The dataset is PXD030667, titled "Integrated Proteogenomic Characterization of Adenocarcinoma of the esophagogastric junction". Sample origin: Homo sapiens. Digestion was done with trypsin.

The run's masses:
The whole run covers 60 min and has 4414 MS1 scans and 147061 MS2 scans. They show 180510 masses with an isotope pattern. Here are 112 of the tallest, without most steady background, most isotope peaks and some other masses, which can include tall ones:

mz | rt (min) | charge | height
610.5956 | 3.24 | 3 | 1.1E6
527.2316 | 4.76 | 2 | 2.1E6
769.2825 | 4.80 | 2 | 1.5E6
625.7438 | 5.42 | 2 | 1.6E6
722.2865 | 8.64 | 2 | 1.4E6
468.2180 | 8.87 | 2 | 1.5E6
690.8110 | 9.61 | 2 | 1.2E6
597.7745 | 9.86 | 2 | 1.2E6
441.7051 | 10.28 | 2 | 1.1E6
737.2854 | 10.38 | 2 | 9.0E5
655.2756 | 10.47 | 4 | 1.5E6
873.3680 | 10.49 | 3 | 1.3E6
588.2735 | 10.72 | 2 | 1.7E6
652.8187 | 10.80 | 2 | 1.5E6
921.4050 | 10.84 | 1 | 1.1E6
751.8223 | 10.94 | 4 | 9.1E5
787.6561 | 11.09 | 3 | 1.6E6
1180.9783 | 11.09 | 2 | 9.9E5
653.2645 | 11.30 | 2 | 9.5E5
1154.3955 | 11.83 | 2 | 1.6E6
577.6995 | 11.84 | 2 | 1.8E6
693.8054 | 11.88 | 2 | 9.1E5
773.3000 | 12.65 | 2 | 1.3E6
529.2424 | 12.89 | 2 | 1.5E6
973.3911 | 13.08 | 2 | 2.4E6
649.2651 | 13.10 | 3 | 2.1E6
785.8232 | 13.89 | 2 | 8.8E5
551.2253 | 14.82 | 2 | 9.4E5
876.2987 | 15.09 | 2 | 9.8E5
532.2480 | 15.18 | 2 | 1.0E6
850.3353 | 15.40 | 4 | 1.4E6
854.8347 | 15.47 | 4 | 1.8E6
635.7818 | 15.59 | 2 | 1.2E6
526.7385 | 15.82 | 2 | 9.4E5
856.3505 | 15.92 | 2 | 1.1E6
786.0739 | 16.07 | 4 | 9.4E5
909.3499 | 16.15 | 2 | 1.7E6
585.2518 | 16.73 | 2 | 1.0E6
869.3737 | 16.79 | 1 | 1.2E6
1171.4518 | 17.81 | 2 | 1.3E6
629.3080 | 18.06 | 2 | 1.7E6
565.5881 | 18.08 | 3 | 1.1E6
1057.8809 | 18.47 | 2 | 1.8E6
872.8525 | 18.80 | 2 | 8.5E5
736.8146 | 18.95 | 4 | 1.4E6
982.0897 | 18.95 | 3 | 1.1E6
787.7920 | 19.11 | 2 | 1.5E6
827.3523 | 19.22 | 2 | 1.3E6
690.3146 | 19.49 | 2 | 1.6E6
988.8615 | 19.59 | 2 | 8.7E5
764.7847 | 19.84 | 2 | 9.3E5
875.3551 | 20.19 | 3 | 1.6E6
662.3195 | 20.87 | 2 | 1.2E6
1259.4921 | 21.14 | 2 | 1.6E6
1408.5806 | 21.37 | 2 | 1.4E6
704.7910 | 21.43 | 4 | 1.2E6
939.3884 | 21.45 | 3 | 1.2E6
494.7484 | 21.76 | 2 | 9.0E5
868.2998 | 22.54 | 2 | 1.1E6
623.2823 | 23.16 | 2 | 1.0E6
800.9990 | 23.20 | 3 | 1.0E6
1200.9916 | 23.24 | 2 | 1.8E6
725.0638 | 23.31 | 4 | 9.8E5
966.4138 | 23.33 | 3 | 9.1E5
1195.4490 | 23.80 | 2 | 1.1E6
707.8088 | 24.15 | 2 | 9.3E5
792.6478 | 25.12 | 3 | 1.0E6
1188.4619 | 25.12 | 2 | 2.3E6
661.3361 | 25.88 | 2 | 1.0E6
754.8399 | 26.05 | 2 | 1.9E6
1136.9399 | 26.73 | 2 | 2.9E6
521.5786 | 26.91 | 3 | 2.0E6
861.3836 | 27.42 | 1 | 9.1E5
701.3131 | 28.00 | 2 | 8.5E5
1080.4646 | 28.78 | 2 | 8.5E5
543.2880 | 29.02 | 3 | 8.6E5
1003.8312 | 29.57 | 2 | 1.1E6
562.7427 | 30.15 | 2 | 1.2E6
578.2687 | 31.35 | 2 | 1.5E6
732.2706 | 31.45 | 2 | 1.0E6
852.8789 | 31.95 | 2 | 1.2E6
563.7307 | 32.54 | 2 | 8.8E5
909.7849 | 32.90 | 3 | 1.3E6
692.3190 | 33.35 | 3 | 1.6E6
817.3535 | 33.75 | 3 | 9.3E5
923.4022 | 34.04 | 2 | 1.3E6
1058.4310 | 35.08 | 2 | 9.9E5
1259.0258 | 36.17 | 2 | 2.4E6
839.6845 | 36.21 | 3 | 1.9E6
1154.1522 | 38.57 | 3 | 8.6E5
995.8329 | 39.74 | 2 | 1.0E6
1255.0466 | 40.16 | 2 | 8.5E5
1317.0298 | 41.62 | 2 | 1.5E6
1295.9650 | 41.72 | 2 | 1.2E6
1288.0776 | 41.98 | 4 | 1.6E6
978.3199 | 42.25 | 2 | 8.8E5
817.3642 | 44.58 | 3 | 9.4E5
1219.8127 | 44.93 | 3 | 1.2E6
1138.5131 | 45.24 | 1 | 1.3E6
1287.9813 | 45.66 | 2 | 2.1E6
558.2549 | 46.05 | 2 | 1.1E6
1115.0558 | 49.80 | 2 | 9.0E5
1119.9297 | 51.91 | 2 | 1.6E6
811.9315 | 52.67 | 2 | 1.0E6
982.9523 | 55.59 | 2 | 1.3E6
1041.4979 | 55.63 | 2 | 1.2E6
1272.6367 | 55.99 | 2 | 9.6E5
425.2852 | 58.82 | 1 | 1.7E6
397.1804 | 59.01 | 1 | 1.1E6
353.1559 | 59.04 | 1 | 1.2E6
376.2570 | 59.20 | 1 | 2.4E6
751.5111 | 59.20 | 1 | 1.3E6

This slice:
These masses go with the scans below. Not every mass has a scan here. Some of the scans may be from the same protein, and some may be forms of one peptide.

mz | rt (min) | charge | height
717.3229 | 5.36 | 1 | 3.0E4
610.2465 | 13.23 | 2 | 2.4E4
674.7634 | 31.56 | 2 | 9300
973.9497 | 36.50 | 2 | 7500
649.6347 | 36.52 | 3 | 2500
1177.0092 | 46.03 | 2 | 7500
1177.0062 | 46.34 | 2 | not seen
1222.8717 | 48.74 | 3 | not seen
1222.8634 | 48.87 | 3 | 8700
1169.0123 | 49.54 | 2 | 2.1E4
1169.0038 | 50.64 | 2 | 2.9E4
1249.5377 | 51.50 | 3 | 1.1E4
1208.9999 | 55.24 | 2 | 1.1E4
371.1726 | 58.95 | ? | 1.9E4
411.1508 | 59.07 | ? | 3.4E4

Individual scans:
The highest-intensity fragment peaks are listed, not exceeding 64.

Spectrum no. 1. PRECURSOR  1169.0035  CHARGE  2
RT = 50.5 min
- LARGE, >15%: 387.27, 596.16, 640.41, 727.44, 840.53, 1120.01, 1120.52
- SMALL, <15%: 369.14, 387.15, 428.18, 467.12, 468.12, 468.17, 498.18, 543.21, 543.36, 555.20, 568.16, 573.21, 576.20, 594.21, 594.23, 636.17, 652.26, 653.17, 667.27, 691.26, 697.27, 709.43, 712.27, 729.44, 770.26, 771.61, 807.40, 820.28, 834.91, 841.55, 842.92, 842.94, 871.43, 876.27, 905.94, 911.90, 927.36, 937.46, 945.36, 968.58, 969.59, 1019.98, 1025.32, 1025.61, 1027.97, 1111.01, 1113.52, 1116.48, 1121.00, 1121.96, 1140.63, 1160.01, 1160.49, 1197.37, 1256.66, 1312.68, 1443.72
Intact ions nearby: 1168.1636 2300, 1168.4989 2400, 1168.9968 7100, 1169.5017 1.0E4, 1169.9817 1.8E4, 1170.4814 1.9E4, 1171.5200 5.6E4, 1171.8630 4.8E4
Plausible peptides: {"SPS(ph)DEGPGSMGDDGQLSPGVLVR": "75%", "S(ph)PSDEGPGSMGDDGQLSPGVLVR": "25%"}
From: Mitogen-activated protein kinase kinase kinase kinase 1 (MAP4K1, Q92918)
Matched peaks (first sequence): [(369.14, "b4-H3PO4"), (387.27, "y3"), (467.12, "b4"), (498.18, "b5-H3PO4"), (543.36, "y5"), (555.20, "b6-H3PO4"), (568.16, "a5"), (596.16, "b5"), (640.41, "y6"), (652.26, "b7-H3PO4"), (653.17, "b6"), (709.43, "y7-H2O"), (727.44, "y7"), (840.53, "y8"), (842.92, "y17++"), (871.43, "y18++"), (876.27, "b9-H2O"), (927.36, "b10-H3PO4"), (968.58, "y9"), (1025.32, "b10"), (1025.61, "y10"), (1027.97, "y21-H3PO4++"), (1116.48, "y22-H2O++"), (1120.01, "prec-H3PO4++"), (1120.52, "prec-H3PO4++ isotope"), (1140.63, "y11"), (1160.01, "prec-H2O++"), (1160.49, "prec-NH3++"), (1197.37, "b12"), (1312.68, "y13"), (1443.72, "y14")]

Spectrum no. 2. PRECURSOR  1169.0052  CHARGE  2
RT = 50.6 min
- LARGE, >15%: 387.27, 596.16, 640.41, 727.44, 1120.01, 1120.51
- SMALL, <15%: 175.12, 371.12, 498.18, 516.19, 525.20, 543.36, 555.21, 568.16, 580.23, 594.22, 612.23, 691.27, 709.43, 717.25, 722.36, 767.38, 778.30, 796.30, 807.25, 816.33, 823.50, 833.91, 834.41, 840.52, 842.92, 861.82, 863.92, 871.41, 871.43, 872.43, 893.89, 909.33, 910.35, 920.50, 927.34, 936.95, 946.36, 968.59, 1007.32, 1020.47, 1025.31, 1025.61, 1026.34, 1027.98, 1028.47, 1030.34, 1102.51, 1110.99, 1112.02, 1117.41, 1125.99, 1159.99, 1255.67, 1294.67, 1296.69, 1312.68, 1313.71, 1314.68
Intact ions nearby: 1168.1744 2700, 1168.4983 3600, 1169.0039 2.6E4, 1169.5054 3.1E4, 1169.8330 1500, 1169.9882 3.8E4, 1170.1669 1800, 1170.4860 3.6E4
Plausible peptides: {"S(ph)PSDEGPGSMGDDGQLSPGVLVR": "65%", "SPS(ph)DEGPGSMGDDGQLSPGVLVR": "30%"}
From: Mitogen-activated protein kinase kinase kinase kinase 1 (MAP4K1, Q92918)
Matched peaks (first sequence): [(175.12, "y1"), (387.27, "y3"), (498.18, "b5-H3PO4"), (543.36, "y5"), (555.21, "b6-H3PO4"), (568.16, "a5"), (596.16, "b5"), (640.41, "y6"), (709.43, "y7-H2O"), (722.36, "y14++"), (727.44, "y7"), (796.30, "b9-H3PO4"), (807.25, "b8"), (823.50, "y8-NH3"), (833.91, "y17-H2O++"), (834.41, "y17-NH3++"), (840.52, "y8"), (842.92, "y17++"), (871.43, "y18++"), (927.34, "b10-H3PO4"), (968.59, "y9"), (1007.32, "b10-H2O"), (1025.31, "b10"), (1025.61, "y10"), (1027.98, "y21-H2O++"), (1028.47, "y21-NH3++"), (1120.01, "prec-H3PO4++"), (1120.51, "prec-H3PO4++ isotope"), (1159.99, "prec-H2O++"), (1255.67, "y12"), (1294.67, "y13-H2O"), (1312.68, "y13")]

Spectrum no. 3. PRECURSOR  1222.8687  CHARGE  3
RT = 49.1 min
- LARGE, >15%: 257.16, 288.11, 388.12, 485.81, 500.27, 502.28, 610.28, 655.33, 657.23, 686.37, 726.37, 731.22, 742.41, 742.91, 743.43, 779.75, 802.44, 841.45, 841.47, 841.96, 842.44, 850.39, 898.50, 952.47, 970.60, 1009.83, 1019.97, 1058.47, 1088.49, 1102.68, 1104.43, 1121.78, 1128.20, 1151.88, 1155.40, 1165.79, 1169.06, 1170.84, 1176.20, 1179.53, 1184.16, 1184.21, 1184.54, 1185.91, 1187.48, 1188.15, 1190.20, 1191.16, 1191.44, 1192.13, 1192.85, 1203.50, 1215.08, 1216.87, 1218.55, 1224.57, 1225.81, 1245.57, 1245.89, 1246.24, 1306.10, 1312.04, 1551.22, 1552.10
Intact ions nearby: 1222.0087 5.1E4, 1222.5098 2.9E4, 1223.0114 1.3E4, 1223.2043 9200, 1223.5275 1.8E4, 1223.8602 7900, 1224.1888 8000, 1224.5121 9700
Plausible peptides: {"KQLS(ph)ESS(ph)DDDYDDVDIPTPAEDTPPPLPPKPK": "15%", "KQLSES(ph)S(ph)DDDYDDVDIPTPAEDTPPPLPPKPK": "15%", "KQLS(ph)ESSDDDY(ph)DDVDIPTPAEDTPPPLPPKPK": "10%", "KQLS(ph)ES(ph)SDDDYDDVDIPTPAEDTPPPLPPKPK": "5%"}
From: Mitogen-activated protein kinase kinase kinase kinase 1 (MAP4K1, Q92918), if the peptide is right
Matched peaks (first sequence): [(257.16, "b2"), (485.81, "y9++"), (655.33, "b6-H3PO4"), (742.41, "y14++"), (742.91, "y14++ isotope"), (841.45, "y16++"), (841.96, "y16++ isotope"), (970.60, "y9"), (1190.20, "prec-H3PO4+++"), (1216.87, "prec-H2O+++")]

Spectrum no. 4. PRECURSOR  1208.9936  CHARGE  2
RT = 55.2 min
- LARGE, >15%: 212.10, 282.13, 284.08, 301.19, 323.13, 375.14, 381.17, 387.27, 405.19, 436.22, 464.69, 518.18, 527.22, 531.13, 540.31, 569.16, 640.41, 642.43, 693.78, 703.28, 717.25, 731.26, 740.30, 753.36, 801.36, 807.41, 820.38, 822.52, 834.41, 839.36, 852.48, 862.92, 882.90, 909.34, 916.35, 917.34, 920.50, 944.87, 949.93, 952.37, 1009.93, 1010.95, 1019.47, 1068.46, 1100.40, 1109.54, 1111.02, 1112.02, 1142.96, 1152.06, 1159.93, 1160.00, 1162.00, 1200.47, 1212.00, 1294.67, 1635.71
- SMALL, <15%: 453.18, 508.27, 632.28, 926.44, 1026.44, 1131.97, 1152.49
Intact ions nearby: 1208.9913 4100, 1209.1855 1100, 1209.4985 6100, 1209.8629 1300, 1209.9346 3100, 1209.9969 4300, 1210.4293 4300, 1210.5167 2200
Plausible peptides: {"S(ph)PSDEGPGSMGDDGQLS(ph)PGVLVR": "85%", "SPS(ph)DEGPGSMGDDGQLS(ph)PGVLVR": "5%"}
From: Mitogen-activated protein kinase kinase kinase kinase 1 (MAP4K1, Q92918)
Matched peaks (first sequence): [(387.27, "y3"), (640.41, "y6"), (807.41, "y7"), (822.52, "y8-H3PO4"), (882.90, "y17++"), (920.50, "y8"), (1160.00, "prec-H3PO4++"), (1200.47, "prec-NH3++"), (1294.67, "y13-H3PO4")]

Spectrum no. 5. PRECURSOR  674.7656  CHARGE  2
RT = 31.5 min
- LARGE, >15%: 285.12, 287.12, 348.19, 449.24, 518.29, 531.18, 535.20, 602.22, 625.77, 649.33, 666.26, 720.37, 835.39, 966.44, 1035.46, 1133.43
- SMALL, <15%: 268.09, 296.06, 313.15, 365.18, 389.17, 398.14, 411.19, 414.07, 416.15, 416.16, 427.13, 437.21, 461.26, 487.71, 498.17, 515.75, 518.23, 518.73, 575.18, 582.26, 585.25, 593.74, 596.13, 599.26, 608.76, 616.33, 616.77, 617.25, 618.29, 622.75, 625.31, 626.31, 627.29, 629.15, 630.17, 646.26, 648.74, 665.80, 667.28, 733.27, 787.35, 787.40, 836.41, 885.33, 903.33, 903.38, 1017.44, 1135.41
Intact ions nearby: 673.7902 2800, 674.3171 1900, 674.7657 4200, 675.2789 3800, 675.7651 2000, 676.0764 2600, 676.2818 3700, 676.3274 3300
Plausible peptides: {"SQS(ph)MDAMGLSNK": "98%"}
From: Rap1 GTPase-activating protein 1 (RAP1GAP, P47736)
Matched peaks: [(285.12, "b3-H3PO4"), (296.06, "internal-QS(ph)"), (348.19, "y3"), (416.16, "b4-H3PO4"), (461.26, "y4"), (518.23, "y10-H3PO4++"), (518.29, "y5"), (518.73, "y10-H3PO4++ isotope"), (531.18, "b5-H3PO4"), (582.26, "y11-H3PO4++"), (602.22, "b6-H3PO4"), (625.77, "prec-H3PO4++"), (629.15, "b5"), (649.33, "y6"), (666.26, "prec-NH3++"), (720.37, "y7"), (733.27, "b7-H3PO4"), (835.39, "y8"), (903.38, "b9-H3PO4"), (966.44, "y9"), (1035.46, "y10-H3PO4"), (1133.43, "y10")]

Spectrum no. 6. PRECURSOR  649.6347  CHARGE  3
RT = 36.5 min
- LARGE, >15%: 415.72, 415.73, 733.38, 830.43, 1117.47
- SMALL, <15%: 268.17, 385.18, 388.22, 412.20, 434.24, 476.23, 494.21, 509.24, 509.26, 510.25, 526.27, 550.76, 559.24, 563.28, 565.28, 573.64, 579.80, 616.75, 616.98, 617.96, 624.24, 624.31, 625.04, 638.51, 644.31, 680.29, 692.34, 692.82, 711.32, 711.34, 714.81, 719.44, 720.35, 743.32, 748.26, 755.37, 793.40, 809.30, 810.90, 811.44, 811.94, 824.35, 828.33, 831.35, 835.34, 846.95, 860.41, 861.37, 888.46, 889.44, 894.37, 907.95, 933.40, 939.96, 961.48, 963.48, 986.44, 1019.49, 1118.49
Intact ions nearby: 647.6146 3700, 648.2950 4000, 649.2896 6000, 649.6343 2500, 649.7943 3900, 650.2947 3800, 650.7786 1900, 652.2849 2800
Plausible peptides: {"KDPANPS(ph)PVMPGIATSER": "90%"}
From: Ubiquitin carboxyl-terminal hydrolase 54 (USP54, Q70EL1)
Matched peaks: [(415.72, "y8++"), (509.24, "b5-NH3"), (510.25, "b10-H3PO4++"), (526.27, "b5"), (559.24, "b10++"), (563.28, "y5"), (616.98, "prec-H3PO4+++"), (692.34, "b7-H3PO4"), (692.82, "b13++"), (711.32, "y13++"), (733.38, "y7"), (830.43, "y8"), (888.46, "b9-H3PO4"), (961.48, "y9"), (986.44, "b9"), (1019.49, "b10-H3PO4"), (1117.47, "b10")]

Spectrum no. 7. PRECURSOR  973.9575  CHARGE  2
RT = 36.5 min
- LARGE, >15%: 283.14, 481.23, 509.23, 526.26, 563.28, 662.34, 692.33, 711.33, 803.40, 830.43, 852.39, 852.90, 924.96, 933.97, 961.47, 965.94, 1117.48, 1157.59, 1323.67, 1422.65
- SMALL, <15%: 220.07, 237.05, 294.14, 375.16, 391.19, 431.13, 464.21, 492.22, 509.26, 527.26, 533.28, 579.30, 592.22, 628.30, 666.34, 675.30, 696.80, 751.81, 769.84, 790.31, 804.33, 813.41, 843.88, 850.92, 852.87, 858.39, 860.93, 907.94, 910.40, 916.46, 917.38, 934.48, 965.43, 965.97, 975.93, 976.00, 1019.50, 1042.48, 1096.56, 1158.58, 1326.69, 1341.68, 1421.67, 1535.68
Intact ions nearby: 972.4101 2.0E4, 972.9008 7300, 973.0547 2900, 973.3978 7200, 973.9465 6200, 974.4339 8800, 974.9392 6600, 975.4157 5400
Same neutral mass as scan 6, in a different charge state and at about the same time. Shared peaks include scan 6's b5, b10, y5, y8, y9 and y13++.
Plausible peptides: {"KDPANPS(ph)PVMPGIATSER": "99%"}
From: Ubiquitin carboxyl-terminal hydrolase 54 (USP54, Q70EL1)
Matched peaks: [(391.19, "y3"), (481.23, "y9++"), (509.23, "b5-NH3"), (526.26, "b5"), (563.28, "y5"), (579.30, "y11++"), (662.34, "y13-H3PO4++"), (692.33, "b7-H3PO4"), (711.33, "y13++"), (790.31, "b7"), (803.40, "y16-H3PO4++"), (813.41, "y8-NH3"), (830.43, "y8"), (843.88, "y16-NH3++"), (852.39, "y16++"), (860.93, "y17-H3PO4++"), (924.96, "prec-H3PO4++"), (961.47, "y9"), (965.43, "prec-NH3++"), (965.94, "prec-NH3++ isotope"), (1019.50, "b10-H3PO4"), (1117.48, "b10"), (1157.59, "y11"), (1323.67, "y13-H3PO4"), (1535.68, "y14")]

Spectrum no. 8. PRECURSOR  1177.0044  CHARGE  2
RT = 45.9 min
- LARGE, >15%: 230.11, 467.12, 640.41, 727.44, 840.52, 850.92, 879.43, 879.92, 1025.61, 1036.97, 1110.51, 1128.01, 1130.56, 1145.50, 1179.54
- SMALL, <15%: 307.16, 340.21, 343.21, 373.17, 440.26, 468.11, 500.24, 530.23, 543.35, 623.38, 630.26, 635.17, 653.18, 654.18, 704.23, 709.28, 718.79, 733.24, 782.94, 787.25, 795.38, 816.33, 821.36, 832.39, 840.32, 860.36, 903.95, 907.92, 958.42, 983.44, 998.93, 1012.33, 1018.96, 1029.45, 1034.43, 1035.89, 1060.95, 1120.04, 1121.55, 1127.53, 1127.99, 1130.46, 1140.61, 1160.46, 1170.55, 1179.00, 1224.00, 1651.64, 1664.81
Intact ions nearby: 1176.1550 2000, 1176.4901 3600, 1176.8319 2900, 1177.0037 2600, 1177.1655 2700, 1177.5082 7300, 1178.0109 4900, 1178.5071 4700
Plausible peptides: {"S(ph)PSDEGPGSM(ox)GDDGQLSPGVLVR": "75%", "SPS(ph)DEGPGSM(ox)GDDGQLSPGVLVR": "10%"}
From: Mitogen-activated protein kinase kinase kinase kinase 1 (MAP4K1, Q92918)
Matched peaks (first sequence): [(467.12, "b4"), (543.35, "y5"), (623.38, "y6-NH3"), (635.17, "b6-H2O"), (640.41, "y6"), (653.18, "b6"), (709.28, "b8-H3PO4"), (727.44, "y7"), (840.52, "y8"), (850.92, "y17++"), (879.43, "y18++"), (1025.61, "y10"), (1128.01, "prec-H3PO4++")]

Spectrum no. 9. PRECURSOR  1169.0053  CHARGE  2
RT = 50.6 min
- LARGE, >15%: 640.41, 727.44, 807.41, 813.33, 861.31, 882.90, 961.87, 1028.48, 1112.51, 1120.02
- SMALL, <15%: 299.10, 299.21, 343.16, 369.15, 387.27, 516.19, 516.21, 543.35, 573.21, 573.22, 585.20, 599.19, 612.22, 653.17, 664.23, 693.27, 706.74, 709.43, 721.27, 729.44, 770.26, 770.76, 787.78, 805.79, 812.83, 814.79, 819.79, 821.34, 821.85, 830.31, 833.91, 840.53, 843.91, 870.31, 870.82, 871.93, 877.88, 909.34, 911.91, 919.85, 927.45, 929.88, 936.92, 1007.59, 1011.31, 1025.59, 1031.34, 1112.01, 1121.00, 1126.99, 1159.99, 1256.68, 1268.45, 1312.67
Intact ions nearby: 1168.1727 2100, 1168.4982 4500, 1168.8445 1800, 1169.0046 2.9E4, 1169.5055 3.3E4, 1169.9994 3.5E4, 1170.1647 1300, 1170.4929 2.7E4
Against scan 4, the neutral mass is about 79.98 Da lighter. The peaks in common include scan 4's y3, y6 and y17++. Moved by the same mass: scan 4's y7 to 727.44, y8 to 840.53.
Plausible peptides: {"SPSDEGPGS(ph)MGDDGQLSPGVLVR": "85%"}
From: Mitogen-activated protein kinase kinase kinase kinase 1 (MAP4K1, Q92918)
Matched peaks: [(369.15, "b4-H2O"), (387.27, "y3"), (516.19, "b5"), (543.35, "y5"), (573.22, "b6"), (640.41, "y6"), (709.43, "y7-H2O"), (727.44, "y7"), (833.91, "y17-H3PO4++"), (840.53, "y8"), (882.90, "y17++"), (1007.59, "y10-H2O"), (1025.59, "y10"), (1120.02, "prec-H3PO4++"), (1159.99, "prec-H2O++"), (1312.67, "y13")]

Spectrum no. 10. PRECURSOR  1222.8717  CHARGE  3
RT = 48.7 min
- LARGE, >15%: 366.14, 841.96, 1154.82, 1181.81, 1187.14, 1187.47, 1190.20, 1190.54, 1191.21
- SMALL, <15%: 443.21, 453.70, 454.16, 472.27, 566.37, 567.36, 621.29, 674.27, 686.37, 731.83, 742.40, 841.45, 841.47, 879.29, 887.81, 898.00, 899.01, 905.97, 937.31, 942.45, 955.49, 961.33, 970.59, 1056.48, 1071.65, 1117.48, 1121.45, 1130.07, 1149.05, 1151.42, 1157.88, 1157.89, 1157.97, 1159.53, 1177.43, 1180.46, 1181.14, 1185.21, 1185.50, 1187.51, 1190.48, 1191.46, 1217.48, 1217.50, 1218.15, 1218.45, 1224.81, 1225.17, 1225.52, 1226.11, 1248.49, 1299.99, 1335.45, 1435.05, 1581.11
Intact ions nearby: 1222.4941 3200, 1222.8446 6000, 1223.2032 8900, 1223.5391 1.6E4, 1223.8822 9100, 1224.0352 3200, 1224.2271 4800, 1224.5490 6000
Plausible peptides: {"KQLS(ph)ESS(ph)DDDYDDVDIPTPAEDTPPPLPPKPK": "15%", "KQLS(ph)ES(ph)SDDDYDDVDIPTPAEDTPPPLPPKPK": "15%", "KQLSES(ph)S(ph)DDDYDDVDIPTPAEDTPPPLPPKPK": "10%", "KQLS(ph)ESSDDDY(ph)DDVDIPTPAEDTPPPLPPKPK": "10%"}
From: Mitogen-activated protein kinase kinase kinase kinase 1 (MAP4K1, Q92918), if the peptide is right
Matched peaks (first sequence): [(566.37, "y5"), (742.40, "y14++"), (841.45, "y16++"), (879.29, "b14++"), (887.81, "b15-H3PO4++"), (898.00, "y17++"), (970.59, "y9"), (1071.65, "y10"), (1190.20, "prec-H3PO4+++"), (1190.54, "prec-H3PO4+++ isotope"), (1299.99, "b23-H3PO4++")]

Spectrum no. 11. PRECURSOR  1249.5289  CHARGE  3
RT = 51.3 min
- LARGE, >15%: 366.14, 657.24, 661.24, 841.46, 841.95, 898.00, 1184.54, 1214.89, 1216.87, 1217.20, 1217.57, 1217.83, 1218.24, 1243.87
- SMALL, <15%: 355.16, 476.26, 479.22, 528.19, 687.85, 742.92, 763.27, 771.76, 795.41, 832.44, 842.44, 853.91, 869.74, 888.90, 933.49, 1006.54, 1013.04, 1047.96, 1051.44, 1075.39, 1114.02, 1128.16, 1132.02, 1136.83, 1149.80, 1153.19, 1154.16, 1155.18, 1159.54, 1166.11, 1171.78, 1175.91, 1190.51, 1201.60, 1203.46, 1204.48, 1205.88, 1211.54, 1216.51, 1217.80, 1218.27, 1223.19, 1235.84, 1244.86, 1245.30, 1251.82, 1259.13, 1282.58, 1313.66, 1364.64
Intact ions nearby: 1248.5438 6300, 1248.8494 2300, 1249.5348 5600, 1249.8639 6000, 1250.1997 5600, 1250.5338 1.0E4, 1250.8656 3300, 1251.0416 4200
Plausible peptides: {"KQLS(ph)ES(ph)S(ph)DDDYDDVDIPTPAEDTPPPLPPKPK": "40%"}
From: Mitogen-activated protein kinase kinase kinase kinase 1 (MAP4K1, Q92918), if the peptide is right
Matched peaks: [(841.46, "y16++"), (869.74, "b13++"), (898.00, "y17++"), (1201.60, "y22++"), (1216.87, "prec-H3PO4+++"), (1243.87, "prec-NH3+++"), (1259.13, "y23++")]

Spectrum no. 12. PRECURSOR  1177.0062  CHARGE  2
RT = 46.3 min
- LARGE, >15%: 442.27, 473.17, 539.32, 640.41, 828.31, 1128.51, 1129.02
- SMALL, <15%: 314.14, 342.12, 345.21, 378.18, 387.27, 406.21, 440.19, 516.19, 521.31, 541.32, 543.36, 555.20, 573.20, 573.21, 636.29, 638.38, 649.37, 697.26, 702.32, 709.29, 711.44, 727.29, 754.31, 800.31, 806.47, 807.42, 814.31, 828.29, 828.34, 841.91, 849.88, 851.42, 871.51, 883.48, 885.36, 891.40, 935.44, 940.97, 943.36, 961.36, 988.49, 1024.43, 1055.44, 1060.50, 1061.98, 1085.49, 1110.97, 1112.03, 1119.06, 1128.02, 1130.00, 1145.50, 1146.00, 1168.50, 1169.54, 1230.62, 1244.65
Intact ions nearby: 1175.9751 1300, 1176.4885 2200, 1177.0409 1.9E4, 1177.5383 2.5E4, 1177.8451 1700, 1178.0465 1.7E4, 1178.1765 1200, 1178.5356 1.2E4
Relative to scan 9, the neutral mass is about 16.00 Da heavier. The peaks in common include that scan's b5, b6, y3, y5 and y6.
Plausible peptides: {"SPSDEGPGSM(ox)GDDGQLS(ph)PGVLVR": "90%"}
From: Mitogen-activated protein kinase kinase kinase kinase 1 (MAP4K1, Q92918)
Matched peaks: [(387.27, "y3"), (516.19, "b5"), (543.36, "y5"), (555.20, "b6-H2O"), (573.21, "b6"), (640.41, "y6"), (709.29, "b8-H2O"), (727.29, "b8"), (807.42, "y7"), (814.31, "b9"), (841.91, "y17-H3PO4++"), (943.36, "b10-H2O"), (961.36, "b10"), (1128.02, "prec-H3PO4++"), (1128.51, "prec-H3PO4++ isotope"), (1168.50, "prec-NH3++")]

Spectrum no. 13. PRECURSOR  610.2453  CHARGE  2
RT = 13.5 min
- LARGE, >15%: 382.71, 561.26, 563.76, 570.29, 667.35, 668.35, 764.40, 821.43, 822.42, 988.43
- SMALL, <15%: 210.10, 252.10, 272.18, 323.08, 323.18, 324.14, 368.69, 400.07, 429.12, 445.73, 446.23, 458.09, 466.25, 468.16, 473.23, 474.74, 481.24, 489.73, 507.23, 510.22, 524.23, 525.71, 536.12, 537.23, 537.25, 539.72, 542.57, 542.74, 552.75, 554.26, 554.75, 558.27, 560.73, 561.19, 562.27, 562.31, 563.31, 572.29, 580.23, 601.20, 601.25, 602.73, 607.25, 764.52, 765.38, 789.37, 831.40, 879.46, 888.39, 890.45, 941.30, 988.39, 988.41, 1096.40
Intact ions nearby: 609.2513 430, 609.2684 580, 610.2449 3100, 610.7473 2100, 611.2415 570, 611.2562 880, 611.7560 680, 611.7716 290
Plausible peptides: {"C(cam)AS(ph)GPPPNSPR": "99%"}
From: Mitogen-activated protein kinase kinase kinase kinase 1 (MAP4K1, Q92918)
Matched peaks: [(382.71, "y7++"), (445.73, "y9-H3PO4++"), (446.23, "y9-H3PO4++ isotope"), (561.26, "prec-H3PO4++"), (570.29, "y5"), (601.25, "prec-H2O++"), (667.35, "y6"), (764.40, "y7"), (821.43, "y8"), (890.45, "y9-H3PO4"), (988.43, "y9")]

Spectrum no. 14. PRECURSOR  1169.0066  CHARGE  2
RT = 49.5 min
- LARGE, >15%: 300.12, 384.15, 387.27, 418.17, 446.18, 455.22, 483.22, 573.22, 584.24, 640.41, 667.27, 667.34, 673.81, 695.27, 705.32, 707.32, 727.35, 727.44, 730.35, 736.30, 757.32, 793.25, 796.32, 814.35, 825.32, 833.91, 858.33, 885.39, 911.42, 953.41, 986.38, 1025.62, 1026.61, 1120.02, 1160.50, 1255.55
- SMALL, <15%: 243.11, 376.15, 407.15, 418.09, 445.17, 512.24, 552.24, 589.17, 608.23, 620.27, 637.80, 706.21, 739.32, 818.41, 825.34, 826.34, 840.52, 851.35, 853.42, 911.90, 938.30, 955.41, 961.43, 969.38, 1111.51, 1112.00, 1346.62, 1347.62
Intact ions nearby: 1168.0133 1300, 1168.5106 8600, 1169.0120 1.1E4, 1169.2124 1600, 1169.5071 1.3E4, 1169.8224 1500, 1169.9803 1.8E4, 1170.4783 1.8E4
The same precursor as scan 9. Recurring here: scan 9's b6, y3, y6, y7 and y8.
Plausible peptides: {"SPSDEGPGS(ph)MGDDGQLSPGVLVR": "70%", "S(ph)PSDEGPGSMGDDGQLSPGVLVR": "20%"}
From: Mitogen-activated protein kinase kinase kinase kinase 1 (MAP4K1, Q92918)
Matched peaks (first sequence): [(387.27, "y3"), (573.22, "b6"), (640.41, "y6"), (727.44, "y7"), (796.32, "b9-H3PO4"), (833.91, "y17-H3PO4++"), (840.52, "y8"), (911.42, "y18++"), (1025.62, "y10"), (1120.02, "prec-H3PO4++"), (1160.50, "prec-NH3++")]

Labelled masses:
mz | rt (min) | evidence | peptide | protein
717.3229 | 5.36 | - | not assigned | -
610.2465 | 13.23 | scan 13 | C(cam)AS(ph)GPPPNSPR | MAP4K1
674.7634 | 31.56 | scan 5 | SQS(ph)MDAMGLSNK | RAP1GAP
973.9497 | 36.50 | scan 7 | KDPANPS(ph)PVMPGIATSER | USP54
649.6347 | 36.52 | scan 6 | KDPANPS(ph)PVMPGIATSER | USP54
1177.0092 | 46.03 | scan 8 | S(ph)PSDEGPGSM(ox)GDDGQLSPGVLVR (site uncertain) | MAP4K1
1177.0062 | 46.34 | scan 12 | SPSDEGPGSM(ox)GDDGQLS(ph)PGVLVR | MAP4K1
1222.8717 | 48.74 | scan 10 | KQLS(ph)ESS(ph)DDDYDDVDIPTPAEDTPPPLPPKPK (only a guess) | MAP4K1, if the peptide is right
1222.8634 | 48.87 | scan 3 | KQLS(ph)ESS(ph)DDDYDDVDIPTPAEDTPPPLPPKPK (only a guess) | MAP4K1, if the peptide is right
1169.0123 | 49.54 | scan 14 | SPSDEGPGS(ph)MGDDGQLSPGVLVR (site uncertain) | MAP4K1
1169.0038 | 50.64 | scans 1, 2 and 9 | SPSDEGPGS(ph)MGDDGQLSPGVLVR | MAP4K1
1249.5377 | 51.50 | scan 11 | KQLS(ph)ES(ph)S(ph)DDDYDDVDIPTPAEDTPPPLPPKPK (only a guess) | MAP4K1, if the peptide is right
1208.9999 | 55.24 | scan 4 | S(ph)PSDEGPGSMGDDGQLS(ph)PGVLVR (site uncertain) | MAP4K1
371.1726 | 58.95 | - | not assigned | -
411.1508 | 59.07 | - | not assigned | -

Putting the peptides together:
- Scans 1, 2, 4, 8, 9, 12, 13 and 14: 2 peptides of Mitogen-activated protein kinase kinase kinase kinase 1 (MAP4K1, Q92918). These scans cover residues 405-438 of its 833 residues. Scans 3, 10 and 11 may belong here too.